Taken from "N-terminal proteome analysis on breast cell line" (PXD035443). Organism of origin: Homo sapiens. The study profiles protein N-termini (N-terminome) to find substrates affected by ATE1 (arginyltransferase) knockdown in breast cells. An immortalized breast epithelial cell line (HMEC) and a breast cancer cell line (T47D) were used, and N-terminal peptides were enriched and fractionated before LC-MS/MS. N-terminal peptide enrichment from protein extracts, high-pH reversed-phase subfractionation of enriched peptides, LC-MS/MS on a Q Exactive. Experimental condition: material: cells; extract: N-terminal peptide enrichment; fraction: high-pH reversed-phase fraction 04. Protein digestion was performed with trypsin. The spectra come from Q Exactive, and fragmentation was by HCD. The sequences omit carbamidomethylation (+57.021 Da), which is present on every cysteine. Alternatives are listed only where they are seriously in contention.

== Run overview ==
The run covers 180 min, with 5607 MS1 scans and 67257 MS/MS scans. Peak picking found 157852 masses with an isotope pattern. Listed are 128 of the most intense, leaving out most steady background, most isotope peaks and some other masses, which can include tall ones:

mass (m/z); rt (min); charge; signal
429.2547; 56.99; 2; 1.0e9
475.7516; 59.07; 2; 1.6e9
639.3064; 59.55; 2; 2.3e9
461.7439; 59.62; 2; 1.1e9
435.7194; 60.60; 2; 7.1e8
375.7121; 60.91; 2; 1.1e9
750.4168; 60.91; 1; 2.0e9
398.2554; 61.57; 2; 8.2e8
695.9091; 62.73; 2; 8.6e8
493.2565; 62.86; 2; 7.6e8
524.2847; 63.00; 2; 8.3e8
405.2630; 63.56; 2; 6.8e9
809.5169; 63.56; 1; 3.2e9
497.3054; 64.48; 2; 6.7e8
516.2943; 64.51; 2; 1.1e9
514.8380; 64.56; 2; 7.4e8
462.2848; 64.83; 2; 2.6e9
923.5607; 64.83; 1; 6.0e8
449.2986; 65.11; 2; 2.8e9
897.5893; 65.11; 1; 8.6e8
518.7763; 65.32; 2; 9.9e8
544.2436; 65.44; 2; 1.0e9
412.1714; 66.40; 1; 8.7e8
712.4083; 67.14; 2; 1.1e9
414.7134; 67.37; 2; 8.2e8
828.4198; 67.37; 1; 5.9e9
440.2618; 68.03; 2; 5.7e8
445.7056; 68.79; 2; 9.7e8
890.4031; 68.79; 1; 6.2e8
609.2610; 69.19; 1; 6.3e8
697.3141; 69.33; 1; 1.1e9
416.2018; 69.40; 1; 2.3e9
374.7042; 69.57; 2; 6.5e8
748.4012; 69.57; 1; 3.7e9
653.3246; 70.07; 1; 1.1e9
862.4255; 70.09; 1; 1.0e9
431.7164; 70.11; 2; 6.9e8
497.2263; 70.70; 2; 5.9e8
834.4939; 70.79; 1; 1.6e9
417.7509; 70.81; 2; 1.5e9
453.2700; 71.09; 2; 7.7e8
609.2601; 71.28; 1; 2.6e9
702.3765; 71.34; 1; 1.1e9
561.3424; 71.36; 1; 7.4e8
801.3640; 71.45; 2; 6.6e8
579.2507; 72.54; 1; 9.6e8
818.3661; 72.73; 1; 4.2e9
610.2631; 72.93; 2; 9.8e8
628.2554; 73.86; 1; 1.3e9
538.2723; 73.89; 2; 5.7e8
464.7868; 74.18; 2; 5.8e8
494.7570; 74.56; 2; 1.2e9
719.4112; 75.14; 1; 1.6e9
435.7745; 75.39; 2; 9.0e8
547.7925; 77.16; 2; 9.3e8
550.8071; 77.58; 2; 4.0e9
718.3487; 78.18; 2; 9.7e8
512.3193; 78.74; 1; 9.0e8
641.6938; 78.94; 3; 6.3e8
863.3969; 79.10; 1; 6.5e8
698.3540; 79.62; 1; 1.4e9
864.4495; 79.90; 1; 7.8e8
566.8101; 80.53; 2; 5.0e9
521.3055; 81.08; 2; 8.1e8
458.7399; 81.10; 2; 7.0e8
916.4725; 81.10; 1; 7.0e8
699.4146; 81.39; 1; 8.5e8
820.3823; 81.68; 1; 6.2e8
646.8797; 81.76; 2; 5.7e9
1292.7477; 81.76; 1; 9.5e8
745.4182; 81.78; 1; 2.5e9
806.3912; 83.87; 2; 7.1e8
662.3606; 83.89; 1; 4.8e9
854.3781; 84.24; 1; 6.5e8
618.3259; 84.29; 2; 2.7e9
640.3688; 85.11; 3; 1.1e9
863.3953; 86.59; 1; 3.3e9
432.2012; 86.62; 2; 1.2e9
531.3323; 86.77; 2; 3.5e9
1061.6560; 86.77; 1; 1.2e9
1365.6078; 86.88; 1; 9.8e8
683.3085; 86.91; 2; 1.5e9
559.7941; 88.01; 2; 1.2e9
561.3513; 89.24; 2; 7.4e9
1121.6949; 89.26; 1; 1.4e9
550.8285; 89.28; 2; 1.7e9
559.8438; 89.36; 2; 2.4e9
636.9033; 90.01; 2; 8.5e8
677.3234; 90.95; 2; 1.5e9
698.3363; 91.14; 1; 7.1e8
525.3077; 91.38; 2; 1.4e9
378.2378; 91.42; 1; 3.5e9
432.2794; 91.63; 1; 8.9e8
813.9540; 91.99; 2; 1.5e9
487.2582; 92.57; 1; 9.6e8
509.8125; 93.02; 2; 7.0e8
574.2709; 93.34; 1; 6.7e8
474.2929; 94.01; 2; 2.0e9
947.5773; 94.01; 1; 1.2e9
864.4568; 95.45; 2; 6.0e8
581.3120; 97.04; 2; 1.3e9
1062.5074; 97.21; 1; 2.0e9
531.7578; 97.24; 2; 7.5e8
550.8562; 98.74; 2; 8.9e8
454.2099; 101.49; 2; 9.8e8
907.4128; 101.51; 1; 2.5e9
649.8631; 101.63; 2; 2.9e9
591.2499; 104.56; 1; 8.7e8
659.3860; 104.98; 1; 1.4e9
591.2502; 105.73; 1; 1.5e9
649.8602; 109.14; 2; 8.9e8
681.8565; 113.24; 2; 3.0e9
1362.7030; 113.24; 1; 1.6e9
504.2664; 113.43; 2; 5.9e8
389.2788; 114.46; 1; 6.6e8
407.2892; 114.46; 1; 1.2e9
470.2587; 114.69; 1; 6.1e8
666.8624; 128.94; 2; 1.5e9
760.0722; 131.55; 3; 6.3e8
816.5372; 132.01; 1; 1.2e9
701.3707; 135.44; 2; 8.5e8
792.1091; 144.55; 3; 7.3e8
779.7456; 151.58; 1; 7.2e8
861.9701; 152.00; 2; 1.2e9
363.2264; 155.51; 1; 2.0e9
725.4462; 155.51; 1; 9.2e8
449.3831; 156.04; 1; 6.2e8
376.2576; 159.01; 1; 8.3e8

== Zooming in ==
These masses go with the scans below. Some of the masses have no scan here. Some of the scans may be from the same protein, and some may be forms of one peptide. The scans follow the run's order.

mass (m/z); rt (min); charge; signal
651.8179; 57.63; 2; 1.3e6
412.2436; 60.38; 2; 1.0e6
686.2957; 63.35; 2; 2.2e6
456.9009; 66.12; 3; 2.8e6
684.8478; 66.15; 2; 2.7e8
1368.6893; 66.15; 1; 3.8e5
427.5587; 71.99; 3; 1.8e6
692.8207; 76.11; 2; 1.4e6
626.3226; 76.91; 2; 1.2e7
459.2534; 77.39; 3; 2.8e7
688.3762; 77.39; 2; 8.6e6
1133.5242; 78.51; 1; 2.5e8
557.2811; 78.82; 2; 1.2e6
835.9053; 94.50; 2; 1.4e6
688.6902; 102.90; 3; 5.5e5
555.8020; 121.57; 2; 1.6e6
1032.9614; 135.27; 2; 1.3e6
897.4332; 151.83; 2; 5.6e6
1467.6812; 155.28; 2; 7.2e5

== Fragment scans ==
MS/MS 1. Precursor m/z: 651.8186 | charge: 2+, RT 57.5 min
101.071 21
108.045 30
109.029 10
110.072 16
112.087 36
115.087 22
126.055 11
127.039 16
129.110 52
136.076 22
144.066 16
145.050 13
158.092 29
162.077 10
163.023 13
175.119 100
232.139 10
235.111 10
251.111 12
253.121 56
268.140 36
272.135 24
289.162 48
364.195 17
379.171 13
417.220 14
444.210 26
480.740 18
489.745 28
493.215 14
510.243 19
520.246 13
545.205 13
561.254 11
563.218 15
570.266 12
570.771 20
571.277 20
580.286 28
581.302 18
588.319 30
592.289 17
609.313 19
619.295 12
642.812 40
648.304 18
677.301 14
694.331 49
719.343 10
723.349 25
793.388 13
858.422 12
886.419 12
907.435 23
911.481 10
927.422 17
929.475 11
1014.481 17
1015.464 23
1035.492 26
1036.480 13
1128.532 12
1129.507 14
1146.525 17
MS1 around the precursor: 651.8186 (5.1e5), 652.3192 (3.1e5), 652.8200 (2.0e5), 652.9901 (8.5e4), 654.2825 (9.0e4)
Proposed peptides:
#1 (-17.03)-QRQNVNYQGGR: 99%
Protein: Ubiquitin-associated domain-containing protein 2 (UBAC2, Q8NBM4)
Interpreted peaks:
175.119 → y1
232.139 → y2
289.162 → y3
417.220 → y4
580.286 → y5
694.331 → y6
793.388 → y7
907.435 → y8
1035.492 → y9
268.140 → b2
510.243 → b4
609.313 → b5
723.349 → b6
886.419 → b7
1014.481 → b8
1128.532 → b10
158.092 → y1-NH3
272.135 → y3-NH3
677.301 → y6-NH3
251.111 → b2-NH3
379.171 → b3-NH3
493.215 → b4-NH3
592.289 → b5-NH3
858.422 → a7
642.812 → p-H2O++
101.071 → immonium Q
112.087 → immonium R-NH3
136.076 → immonium Y

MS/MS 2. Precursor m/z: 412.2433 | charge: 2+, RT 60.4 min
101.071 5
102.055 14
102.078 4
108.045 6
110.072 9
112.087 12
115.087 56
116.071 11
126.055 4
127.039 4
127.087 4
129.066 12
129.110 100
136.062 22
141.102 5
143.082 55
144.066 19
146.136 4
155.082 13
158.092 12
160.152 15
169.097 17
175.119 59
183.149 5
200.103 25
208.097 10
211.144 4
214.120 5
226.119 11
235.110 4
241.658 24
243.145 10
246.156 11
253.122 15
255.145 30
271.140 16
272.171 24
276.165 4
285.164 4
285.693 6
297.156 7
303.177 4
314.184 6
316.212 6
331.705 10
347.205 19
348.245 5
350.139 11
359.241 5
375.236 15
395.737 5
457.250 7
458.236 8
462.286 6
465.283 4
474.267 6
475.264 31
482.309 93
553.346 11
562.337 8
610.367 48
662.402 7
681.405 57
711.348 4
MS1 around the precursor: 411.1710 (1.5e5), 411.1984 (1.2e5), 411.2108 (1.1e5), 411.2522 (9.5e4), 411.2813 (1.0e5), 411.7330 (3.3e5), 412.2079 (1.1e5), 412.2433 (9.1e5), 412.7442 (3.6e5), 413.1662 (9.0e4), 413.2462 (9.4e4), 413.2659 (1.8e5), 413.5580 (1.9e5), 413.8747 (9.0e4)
Proposed peptides:
#1 AAAGAPLPR: 99%
Protein: Na(+)/H(+) exchange regulatory cofactor NHE-RF1 (NHERF1, O14745)
Interpreted peaks:
175.119 → y1
272.171 → y2
482.309 → y4
241.658 → y4++
553.346 → y5
610.367 → y6
681.405 → y7
143.082 → b2
214.120 → b3
271.140 → b4
158.092 → y1-NH3
255.145 → y2-NH3
465.283 → y4-NH3
115.087 → a2
243.145 → a4
101.071 → int(AG-CO)
129.066 → int(AG)
141.102 → int(AP-CO)
169.097 → int(AP)
183.149 → int(PL-CO)
200.103 → int(AAG)
211.144 → int(PL)
226.119 → int(GAP)
297.156 → int(AGAP)
112.087 → immonium R-NH3

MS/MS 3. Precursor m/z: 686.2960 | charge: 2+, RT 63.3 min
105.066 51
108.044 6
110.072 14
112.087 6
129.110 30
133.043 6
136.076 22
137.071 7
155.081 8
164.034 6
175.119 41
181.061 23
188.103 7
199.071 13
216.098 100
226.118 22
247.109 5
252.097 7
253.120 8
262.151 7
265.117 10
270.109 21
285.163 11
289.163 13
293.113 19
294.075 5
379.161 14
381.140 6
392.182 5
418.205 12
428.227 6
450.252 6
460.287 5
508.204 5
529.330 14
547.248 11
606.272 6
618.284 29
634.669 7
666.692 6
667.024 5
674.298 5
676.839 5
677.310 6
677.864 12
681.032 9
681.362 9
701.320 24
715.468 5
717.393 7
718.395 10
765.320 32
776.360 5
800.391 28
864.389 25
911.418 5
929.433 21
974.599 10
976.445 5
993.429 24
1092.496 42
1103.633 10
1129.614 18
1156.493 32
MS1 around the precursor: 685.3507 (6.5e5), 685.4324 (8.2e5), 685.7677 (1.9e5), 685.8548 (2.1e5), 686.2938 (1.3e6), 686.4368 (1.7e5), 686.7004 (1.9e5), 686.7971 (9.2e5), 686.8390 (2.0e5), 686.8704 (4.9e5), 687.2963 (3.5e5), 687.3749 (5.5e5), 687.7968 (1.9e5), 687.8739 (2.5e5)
Proposed peptides:
#1 SQYEVM(+15.99)AEQ(+0.98)NR: 75%
#2 SQYEVM(+15.99)AEQN(+0.98)R: 25%
Protein: Keratin, type I cytoskeletal 19 (KRT19, P08727) (or a close relative)
Interpreted peaks, taking the likeliest candidate:
175.119 → y1
289.163 → y2
418.205 → y3
547.248 → y4
618.284 → y5
765.320 → y6
864.389 → y7
993.429 → y8
1156.493 → y9
216.098 → b2
379.161 → b3
508.204 → b4
701.320 → y6-CH4SO
800.391 → y7-CH4SO
929.433 → y8-CH4SO
1092.496 → y9-CH4SO
199.071 → b2-NH3
188.103 → a2
392.182 → int(YEV)
112.087 → immonium R-NH3
136.076 → immonium Y

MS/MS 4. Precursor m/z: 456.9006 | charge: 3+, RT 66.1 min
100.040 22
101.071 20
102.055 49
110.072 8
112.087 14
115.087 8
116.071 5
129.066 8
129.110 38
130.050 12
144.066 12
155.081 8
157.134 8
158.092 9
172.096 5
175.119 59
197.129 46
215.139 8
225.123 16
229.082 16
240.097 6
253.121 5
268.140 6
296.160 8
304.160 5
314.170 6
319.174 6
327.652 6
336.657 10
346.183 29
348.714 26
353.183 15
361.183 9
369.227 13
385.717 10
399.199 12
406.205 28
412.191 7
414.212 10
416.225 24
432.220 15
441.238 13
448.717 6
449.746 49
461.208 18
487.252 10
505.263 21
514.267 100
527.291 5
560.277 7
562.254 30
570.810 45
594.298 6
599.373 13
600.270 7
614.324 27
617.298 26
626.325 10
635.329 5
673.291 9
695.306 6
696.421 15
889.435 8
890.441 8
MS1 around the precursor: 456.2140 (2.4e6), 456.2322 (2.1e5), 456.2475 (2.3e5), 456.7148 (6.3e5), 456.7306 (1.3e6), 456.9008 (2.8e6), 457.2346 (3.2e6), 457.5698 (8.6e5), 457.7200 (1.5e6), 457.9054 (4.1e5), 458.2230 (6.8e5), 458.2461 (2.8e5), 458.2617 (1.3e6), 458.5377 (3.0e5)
Proposed peptides:
#1 (+42.01)-GEIEQRPTPGSR: 99%
Protein: FERM, ARHGEF and pleckstrin domain-containing protein 1 (FARP1, Q9Y4F1)
Interpreted peaks:
175.119 → y1
319.174 → y3
416.225 → y4
614.324 → y6
385.717 → y7++
449.746 → y8++
514.267 → y9++
570.810 → y10++
635.329 → y11++
100.040 → b1
229.082 → b2
158.092 → y1-NH3
399.199 → y4-NH3
441.238 → y8-NH3++
505.263 → y9-H2O++
626.325 → y11-H2O++
314.170 → a3
155.081 → int(PG)
296.160 → int(PTP)
353.183 → int(PTPG)
414.212 → int(EQR)
527.291 → int(IEQR)
101.071 → immonium Q
102.055 → immonium E
112.087 → immonium R-NH3

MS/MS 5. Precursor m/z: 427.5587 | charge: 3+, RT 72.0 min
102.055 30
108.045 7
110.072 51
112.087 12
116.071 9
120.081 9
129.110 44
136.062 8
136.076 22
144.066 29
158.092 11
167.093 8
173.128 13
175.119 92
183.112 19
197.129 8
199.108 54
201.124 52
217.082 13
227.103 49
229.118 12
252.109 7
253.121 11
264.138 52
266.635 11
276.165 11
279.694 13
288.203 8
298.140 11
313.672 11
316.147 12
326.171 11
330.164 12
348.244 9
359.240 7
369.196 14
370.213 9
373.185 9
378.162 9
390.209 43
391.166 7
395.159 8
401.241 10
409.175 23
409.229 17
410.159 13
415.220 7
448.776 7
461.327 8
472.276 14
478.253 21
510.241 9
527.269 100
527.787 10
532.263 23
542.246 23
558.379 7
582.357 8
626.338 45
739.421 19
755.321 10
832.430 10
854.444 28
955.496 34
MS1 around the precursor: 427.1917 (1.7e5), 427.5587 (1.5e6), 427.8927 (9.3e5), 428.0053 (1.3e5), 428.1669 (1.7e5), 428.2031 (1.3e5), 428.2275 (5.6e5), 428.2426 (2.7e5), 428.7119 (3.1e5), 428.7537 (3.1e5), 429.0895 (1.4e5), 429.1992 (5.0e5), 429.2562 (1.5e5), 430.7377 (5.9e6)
Proposed peptides:
#1 PEVTDLVHNTR: 99%
Protein: Carboxypeptidase D (CPD, O75976)
Interpreted peaks:
175.119 → y1
276.165 → y2
390.209 → y3
527.269 → y4
264.138 → y4++
626.338 → y5
313.672 → y5++
739.421 → y6
370.213 → y6++
854.444 → y7
955.496 → y8
478.253 → y8++
527.787 → y9++
227.103 → b2
326.171 → b3
542.246 → b5
158.092 → y1-NH3
373.185 → y3-NH3
510.241 → y4-NH3
199.108 → a2
173.128 → int(VT-CO)
183.112 → int(VT-H2O)
201.124 → int(VT)
217.082 → int(TD)
229.118 → int(EV)
252.109 → int(HN)
330.164 → int(EVT)
102.055 → immonium E
110.072 → immonium H
112.087 → immonium R-NH3

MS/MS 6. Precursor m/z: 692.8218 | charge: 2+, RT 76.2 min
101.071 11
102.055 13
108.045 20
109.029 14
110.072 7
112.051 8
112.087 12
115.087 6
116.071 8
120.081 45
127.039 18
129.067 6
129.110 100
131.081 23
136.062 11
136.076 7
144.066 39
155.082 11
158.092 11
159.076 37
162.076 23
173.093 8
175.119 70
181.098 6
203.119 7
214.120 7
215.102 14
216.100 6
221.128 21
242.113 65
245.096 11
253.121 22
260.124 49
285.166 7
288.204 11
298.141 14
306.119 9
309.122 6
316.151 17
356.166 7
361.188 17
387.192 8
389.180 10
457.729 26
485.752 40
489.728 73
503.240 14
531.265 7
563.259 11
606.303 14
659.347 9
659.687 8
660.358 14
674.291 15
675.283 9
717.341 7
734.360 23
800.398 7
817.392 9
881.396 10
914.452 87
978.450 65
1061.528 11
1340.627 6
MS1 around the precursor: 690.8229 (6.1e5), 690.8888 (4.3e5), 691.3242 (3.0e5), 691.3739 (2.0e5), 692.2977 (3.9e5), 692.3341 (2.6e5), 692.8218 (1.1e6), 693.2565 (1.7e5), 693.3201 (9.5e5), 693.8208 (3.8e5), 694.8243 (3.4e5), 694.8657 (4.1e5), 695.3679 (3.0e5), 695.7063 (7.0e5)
Proposed peptides:
#1 SATFPM(+15.99)QCSALR: 98%
Protein: Eukaryotic translation initiation factor 5A-1 (EIF5A, P63241) (or a close relative)
Interpreted peaks:
175.119 → y1
288.204 → y2
606.303 → y5
734.360 → y6
881.396 → y7
978.450 → y8
489.728 → y8++
563.259 → y9++
159.076 → b2
260.124 → b3
158.092 → y1-NH3
717.341 → y6-NH3
914.452 → y8-CH4SO
457.729 → y8-CH4SO++
531.265 → y9-CH4SO++
242.113 → b3-H2O
389.180 → b4-H2O
131.081 → a2
155.082 → int(AT-H2O)
173.093 → int(AT)
245.096 → int(PM(+15.99))
101.071 → immonium Q
112.087 → immonium R-NH3
120.081 → immonium F

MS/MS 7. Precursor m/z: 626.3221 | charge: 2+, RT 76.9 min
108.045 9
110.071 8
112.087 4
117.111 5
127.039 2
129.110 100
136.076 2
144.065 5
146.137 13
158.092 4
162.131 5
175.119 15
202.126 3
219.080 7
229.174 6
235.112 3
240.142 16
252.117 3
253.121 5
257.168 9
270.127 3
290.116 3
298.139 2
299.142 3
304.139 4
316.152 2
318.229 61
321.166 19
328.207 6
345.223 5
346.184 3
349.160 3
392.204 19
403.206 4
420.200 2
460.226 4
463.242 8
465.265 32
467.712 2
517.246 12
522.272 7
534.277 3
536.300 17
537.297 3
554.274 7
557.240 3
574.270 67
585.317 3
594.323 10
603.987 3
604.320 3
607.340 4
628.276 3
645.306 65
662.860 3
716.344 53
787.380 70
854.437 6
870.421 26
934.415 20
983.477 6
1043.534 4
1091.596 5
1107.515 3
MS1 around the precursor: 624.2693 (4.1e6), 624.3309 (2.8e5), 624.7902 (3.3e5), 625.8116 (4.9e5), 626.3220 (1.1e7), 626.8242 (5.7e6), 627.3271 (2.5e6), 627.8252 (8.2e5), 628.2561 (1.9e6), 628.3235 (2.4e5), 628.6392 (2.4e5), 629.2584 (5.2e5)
Proposed peptides:
#1 LVDHRGGGGGGGGR: 98%
Protein: Probable ATP-dependent RNA helicase DDX17 (DDX17, Q92841)
Interpreted peaks:
175.119 → y1
346.184 → y4
403.206 → y5
460.226 → y6
517.246 → y7
574.270 → y8
316.152 → y9++
158.092 → y1-NH3
557.240 → y8-NH3
604.320 → b5-NH3
110.071 → immonium H
112.087 → immonium R-NH3

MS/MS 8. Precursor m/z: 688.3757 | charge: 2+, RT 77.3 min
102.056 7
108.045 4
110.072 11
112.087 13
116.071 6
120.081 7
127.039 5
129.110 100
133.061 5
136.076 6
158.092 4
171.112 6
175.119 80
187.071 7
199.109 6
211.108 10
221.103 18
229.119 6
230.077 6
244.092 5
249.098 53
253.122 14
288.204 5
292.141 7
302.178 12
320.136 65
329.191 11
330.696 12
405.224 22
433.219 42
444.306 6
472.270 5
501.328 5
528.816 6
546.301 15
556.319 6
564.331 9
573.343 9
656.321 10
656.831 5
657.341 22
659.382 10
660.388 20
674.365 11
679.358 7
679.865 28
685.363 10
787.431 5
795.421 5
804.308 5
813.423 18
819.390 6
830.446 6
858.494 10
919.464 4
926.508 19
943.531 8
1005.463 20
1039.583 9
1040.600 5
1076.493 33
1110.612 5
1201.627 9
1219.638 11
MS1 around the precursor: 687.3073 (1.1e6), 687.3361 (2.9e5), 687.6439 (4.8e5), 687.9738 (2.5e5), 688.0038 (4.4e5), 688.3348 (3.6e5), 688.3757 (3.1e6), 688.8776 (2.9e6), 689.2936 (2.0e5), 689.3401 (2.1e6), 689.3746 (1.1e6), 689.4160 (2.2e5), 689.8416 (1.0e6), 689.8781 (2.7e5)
Proposed peptides:
#1 (-17.03)-QHALLQEELRR: 99%
Protein: Rho guanine nucleotide exchange factor 2 (ARHGEF2, Q92974)
Interpreted peaks:
175.119 → y1
444.306 → y3
573.343 → y4
830.446 → y6
943.531 → y7
472.270 → y7++
528.816 → y8++
564.331 → y9++
249.098 → b2
320.136 → b3
433.219 → b4
546.301 → b5
674.365 → b6
1201.627 → b10
158.092 → y1-NH3
556.319 → y4-NH3
685.363 → y5-NH3
813.423 → y6-NH3
926.508 → y7-NH3
1039.583 → y8-NH3
657.341 → b6-NH3
221.103 → a2
292.141 → a3
405.224 → a4
679.865 → p-NH3++
102.056 → immonium E
110.072 → immonium H
112.087 → immonium R-NH3

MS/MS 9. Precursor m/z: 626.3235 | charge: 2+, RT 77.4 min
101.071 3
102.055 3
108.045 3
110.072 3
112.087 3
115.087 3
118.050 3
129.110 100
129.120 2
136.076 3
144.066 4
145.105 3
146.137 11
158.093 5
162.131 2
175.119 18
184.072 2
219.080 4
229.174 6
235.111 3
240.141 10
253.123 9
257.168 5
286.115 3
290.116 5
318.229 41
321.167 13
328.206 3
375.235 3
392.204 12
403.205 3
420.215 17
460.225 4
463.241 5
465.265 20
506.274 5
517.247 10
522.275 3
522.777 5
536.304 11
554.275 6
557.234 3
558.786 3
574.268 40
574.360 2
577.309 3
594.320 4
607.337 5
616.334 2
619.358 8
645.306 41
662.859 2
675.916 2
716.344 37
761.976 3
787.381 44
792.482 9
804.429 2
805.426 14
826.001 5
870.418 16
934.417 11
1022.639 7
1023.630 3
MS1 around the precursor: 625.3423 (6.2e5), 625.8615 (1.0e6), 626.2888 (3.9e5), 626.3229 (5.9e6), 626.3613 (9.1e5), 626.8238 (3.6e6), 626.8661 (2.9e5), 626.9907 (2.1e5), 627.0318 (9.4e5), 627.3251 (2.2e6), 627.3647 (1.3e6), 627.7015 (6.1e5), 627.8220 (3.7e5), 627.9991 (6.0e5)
Same precursor as scan 7. Recurring here: scan 7's y1, y5, y6, y7 and y8.
Proposed peptides:
#1 LVDHRGGGGGGGGR: 70%
Protein: Probable ATP-dependent RNA helicase DDX17 (DDX17, Q92841), if the peptide is right
Interpreted peaks:
175.119 → y1
403.205 → y5
460.225 → y6
517.247 → y7
574.268 → y8
158.093 → y1-NH3
110.072 → immonium H
112.087 → immonium R-NH3

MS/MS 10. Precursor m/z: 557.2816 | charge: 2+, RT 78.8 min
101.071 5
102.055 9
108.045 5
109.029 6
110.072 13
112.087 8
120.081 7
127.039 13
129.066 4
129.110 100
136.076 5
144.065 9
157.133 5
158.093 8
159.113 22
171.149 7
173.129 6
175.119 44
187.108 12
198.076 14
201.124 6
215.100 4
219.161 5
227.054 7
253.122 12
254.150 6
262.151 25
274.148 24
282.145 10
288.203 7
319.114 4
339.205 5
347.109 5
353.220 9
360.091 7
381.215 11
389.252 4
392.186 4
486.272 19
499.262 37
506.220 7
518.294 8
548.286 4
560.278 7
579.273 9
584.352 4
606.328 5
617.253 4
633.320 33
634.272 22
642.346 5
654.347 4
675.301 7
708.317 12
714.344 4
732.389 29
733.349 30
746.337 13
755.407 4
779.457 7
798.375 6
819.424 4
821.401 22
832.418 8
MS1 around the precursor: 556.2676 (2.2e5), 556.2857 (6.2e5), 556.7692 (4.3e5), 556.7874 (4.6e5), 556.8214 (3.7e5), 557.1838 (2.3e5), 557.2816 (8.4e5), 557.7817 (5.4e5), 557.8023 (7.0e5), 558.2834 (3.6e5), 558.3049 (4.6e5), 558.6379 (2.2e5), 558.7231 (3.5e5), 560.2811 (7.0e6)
Proposed peptides:
#1 (-17.03)-QAVVVQEDSR: 85%
Protein: AF4/FMR2 family member 1 (AFF1, P51825)
Interpreted peaks:
175.119 → y1
262.151 → y2
506.220 → y4
634.272 → y5
733.349 → y6
832.418 → y7
282.145 → b3
381.215 → b4
158.093 → y1-NH3
617.253 → y5-NH3
254.150 → a3
353.220 → a4
101.071 → immonium Q
102.055 → immonium E
112.087 → immonium R-NH3

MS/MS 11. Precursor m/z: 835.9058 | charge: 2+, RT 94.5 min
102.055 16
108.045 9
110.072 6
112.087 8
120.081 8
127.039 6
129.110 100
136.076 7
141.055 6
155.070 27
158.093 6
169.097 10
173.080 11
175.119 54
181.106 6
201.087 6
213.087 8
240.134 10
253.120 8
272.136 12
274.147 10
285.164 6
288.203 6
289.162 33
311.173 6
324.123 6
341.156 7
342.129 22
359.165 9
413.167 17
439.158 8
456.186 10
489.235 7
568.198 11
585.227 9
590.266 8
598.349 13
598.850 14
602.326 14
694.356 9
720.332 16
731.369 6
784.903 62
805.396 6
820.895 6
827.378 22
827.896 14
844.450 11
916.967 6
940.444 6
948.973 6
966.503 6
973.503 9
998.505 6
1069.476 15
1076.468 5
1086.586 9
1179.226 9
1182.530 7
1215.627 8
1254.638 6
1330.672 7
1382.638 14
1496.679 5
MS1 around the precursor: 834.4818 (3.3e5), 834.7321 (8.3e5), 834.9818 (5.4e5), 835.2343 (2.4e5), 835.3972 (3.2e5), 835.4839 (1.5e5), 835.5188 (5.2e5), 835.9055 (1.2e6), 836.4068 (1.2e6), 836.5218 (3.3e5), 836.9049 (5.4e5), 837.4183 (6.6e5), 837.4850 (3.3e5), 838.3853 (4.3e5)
Proposed peptides:
#1 SN(-17.03)RDELELELAENR: 70%
Protein: Nuclear mitotic apparatus protein 1 (NUMA1, Q14980), if the peptide is right
Interpreted peaks:
175.119 → y1
289.162 → y2
489.235 → y4
602.326 → y5
731.369 → y6
844.450 → y7
973.503 → y8
1086.586 → y9
1215.627 → y10
1330.672 → y11
341.156 → b3
456.186 → b4
585.227 → b5
940.444 → b8
1069.476 → b9
1382.638 → b12
1496.679 → b13
158.093 → y1-NH3
272.136 → y2-NH3
439.158 → b4-NH3
568.198 → b5-NH3
827.378 → p-NH3++
102.055 → immonium E
112.087 → immonium R-NH3

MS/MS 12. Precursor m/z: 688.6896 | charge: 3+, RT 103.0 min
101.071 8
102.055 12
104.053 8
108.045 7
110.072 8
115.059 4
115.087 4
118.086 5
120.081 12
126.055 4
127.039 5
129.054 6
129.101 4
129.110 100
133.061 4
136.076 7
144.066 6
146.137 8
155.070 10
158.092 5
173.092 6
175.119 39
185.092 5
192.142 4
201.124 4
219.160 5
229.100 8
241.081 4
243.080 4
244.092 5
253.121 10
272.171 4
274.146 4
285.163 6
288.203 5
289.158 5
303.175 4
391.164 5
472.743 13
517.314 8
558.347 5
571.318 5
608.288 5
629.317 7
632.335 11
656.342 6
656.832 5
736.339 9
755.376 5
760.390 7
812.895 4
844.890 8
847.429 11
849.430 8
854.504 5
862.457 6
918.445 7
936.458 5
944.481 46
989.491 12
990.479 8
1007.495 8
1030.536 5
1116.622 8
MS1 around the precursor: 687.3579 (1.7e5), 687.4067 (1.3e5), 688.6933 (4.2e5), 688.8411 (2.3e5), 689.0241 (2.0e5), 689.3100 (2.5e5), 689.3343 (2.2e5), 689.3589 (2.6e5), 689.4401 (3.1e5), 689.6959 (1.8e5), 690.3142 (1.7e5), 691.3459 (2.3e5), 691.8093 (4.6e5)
Proposed peptides:
#1 (+42.01)-SMPLHQISAIPSQDAISAR: 99%
Protein: E3 ubiquitin-protein ligase MARCHF8 (MARCHF8, Q5T0T0)
Interpreted peaks:
175.119 → y1
517.314 → y5
632.335 → y6
760.390 → y7
847.429 → y8
944.481 → y9
472.743 → y9++
608.288 → b5
736.339 → b6
849.430 → b7
936.458 → b8
1007.495 → b9
158.092 → y1-NH3
656.342 → y13-NH3++
243.080 → b2-H2O
918.445 → b8-H2O
989.491 → b9-H2O
990.479 → b9-NH3
102.055 → a1
185.092 → int(PS)
201.124 → int(IS)
229.100 → int(MP)
244.092 → int(QD)
101.071 → immonium Q
104.053 → immonium M
110.072 → immonium H

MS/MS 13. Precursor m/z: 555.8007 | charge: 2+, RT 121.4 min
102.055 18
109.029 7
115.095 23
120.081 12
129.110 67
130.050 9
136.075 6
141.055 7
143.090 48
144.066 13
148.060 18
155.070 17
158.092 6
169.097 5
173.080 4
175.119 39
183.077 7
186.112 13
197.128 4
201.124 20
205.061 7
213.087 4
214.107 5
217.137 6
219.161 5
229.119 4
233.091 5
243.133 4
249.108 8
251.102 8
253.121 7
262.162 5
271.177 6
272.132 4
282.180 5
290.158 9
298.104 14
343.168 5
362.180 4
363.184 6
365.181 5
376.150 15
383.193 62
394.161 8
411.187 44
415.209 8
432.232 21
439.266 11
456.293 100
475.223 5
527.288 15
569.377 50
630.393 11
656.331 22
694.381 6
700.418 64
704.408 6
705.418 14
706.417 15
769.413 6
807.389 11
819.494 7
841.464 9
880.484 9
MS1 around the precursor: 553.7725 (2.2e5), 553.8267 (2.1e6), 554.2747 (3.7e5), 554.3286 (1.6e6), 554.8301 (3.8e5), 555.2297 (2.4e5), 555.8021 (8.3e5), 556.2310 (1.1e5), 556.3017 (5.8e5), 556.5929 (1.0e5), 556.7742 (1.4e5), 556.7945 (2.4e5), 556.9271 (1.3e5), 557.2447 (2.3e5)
Proposed peptides:
#1 (-17.03)-QADIMLPALR: 99%
Protein: Epiplakin (EPPK1, P58107)
Interpreted peaks:
175.119 → y1
456.293 → y4
569.377 → y5
700.418 → y6
183.077 → b2
298.104 → b3
411.187 → b4
158.092 → y1-NH3
271.177 → y2-NH3
439.266 → y4-NH3
394.161 → b4-NH3
383.193 → a4
282.180 → int(LPA)

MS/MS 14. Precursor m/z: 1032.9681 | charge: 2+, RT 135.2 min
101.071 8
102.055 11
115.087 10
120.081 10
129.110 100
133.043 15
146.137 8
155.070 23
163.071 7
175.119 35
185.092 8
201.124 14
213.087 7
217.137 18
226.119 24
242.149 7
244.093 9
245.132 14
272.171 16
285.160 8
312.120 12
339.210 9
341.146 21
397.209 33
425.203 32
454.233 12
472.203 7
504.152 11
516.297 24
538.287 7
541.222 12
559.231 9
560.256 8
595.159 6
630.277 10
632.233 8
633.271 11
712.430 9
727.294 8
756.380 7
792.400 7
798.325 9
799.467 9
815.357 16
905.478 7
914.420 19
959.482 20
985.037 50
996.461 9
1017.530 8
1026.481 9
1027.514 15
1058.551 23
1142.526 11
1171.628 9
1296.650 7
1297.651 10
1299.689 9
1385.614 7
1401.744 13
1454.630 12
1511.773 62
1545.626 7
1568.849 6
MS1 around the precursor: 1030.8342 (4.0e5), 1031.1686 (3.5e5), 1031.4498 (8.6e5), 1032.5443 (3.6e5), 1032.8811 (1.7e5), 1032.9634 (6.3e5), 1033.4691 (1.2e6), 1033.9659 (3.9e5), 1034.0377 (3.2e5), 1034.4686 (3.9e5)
Proposed peptides:
#1 AEGSDVANAVLDGADCIMLSG: 90%
Protein: Pyruvate kinase PKM (PKM, P14618)
Interpreted peaks:
163.071 → y2
559.231 → b6
630.277 → b7
815.357 → b9
914.420 → b10
1027.514 → b11
1142.526 → b12
1385.614 → b15
1545.626 → b16
541.222 → b6-H2O
727.294 → b8-NH3
798.325 → b9-NH3
102.055 → immonium E
133.043 → immonium C(cam)

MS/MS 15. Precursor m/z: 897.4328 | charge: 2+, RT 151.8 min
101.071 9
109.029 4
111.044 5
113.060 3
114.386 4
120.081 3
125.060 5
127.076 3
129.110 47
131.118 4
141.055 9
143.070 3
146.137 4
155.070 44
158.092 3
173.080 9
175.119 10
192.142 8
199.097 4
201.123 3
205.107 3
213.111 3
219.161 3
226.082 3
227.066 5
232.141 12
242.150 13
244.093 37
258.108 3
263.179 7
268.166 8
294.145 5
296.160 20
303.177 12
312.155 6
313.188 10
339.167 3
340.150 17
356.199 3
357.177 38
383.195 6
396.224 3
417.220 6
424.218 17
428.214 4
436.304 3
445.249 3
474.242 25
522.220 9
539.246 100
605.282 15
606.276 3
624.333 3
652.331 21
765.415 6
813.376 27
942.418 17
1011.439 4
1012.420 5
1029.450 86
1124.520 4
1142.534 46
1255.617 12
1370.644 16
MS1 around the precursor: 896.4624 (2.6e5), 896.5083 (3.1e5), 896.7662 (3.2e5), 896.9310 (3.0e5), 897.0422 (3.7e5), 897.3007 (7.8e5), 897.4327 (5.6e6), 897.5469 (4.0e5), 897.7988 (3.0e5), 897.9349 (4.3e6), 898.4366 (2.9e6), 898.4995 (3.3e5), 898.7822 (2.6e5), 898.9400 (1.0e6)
Proposed peptides:
#1 (-17.03)-QALQDLLSEYM(+15.99)NNAGK: 90%
Protein: Catenin alpha-3 (CTNNA3, Q9UI47)
Interpreted peaks:
1029.450 → y9
1142.534 → y10
1255.617 → y11
1370.644 → y12
296.160 → b3
424.218 → b4
539.246 → b5
652.331 → b6
765.415 → b7
1011.439 → y9-H2O
1012.420 → y9-NH3
1124.520 → y10-H2O
522.220 → b5-NH3
268.166 → a3
396.224 → a4
624.333 → a6
201.123 → int(LS)
242.150 → int(LQ)
244.093 → int(QD)
313.188 → int(ALQ)
357.177 → int(LQD)
428.214 → int(ALQD)
101.071 → immonium Q

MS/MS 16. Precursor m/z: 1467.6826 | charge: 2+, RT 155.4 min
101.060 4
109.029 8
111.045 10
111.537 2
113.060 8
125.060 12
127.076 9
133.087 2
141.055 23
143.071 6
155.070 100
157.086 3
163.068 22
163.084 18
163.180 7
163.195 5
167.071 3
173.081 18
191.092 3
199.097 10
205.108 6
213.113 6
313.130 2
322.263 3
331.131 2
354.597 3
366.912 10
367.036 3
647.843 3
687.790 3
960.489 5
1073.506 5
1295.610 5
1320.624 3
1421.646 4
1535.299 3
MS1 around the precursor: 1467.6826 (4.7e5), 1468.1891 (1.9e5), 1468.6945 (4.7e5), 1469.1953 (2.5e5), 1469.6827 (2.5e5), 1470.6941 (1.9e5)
Proposed peptides: unassigned

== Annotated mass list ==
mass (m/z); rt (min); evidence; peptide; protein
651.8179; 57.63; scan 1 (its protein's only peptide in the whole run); (-17.03)-QRQNVNYQGGR; UBAC2 (rests on one peptide)
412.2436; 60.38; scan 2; AAAGAPLPR; NHERF1
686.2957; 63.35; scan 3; SQYEVM(+15.99)AEQ(+0.98)NR (site uncertain); KRT19 (or a close relative)
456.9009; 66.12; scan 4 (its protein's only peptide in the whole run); (+42.01)-GEIEQRPTPGSR; FARP1 (rests on one peptide)
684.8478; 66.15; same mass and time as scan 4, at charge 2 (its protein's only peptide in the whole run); (+42.01)-GEIEQRPTPGSR; FARP1 (rests on one peptide)
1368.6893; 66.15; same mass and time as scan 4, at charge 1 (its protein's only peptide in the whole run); (+42.01)-GEIEQRPTPGSR; FARP1 (rests on one peptide)
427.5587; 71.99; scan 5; PEVTDLVHNTR; CPD
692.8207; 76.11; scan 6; SATFPM(+15.99)QCSALR; EIF5A (or a close relative)
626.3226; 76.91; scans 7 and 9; LVDHRGGGGGGGGR; DDX17
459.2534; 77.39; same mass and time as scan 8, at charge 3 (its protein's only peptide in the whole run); (-17.03)-QHALLQEELRR; ARHGEF2 (rests on one peptide)
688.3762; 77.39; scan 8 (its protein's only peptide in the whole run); (-17.03)-QHALLQEELRR; ARHGEF2 (rests on one peptide)
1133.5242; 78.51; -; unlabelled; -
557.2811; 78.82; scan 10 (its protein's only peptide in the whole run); (-17.03)-QAVVVQEDSR; AFF1 (rests on one peptide)
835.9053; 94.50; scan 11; SN(-17.03)RDELELELAENR (uncertain); NUMA1, if the peptide is right
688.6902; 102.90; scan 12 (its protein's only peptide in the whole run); (+42.01)-SMPLHQISAIPSQDAISAR; MARCHF8 (rests on one peptide)
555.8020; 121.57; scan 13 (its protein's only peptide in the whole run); (-17.03)-QADIMLPALR; EPPK1 (rests on one peptide)
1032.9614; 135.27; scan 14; AEGSDVANAVLDGADCIMLSG; PKM
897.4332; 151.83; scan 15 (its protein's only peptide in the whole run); (-17.03)-QALQDLLSEYM(+15.99)NNAGK; CTNNA3 (rests on one peptide)
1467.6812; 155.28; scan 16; unlabelled; -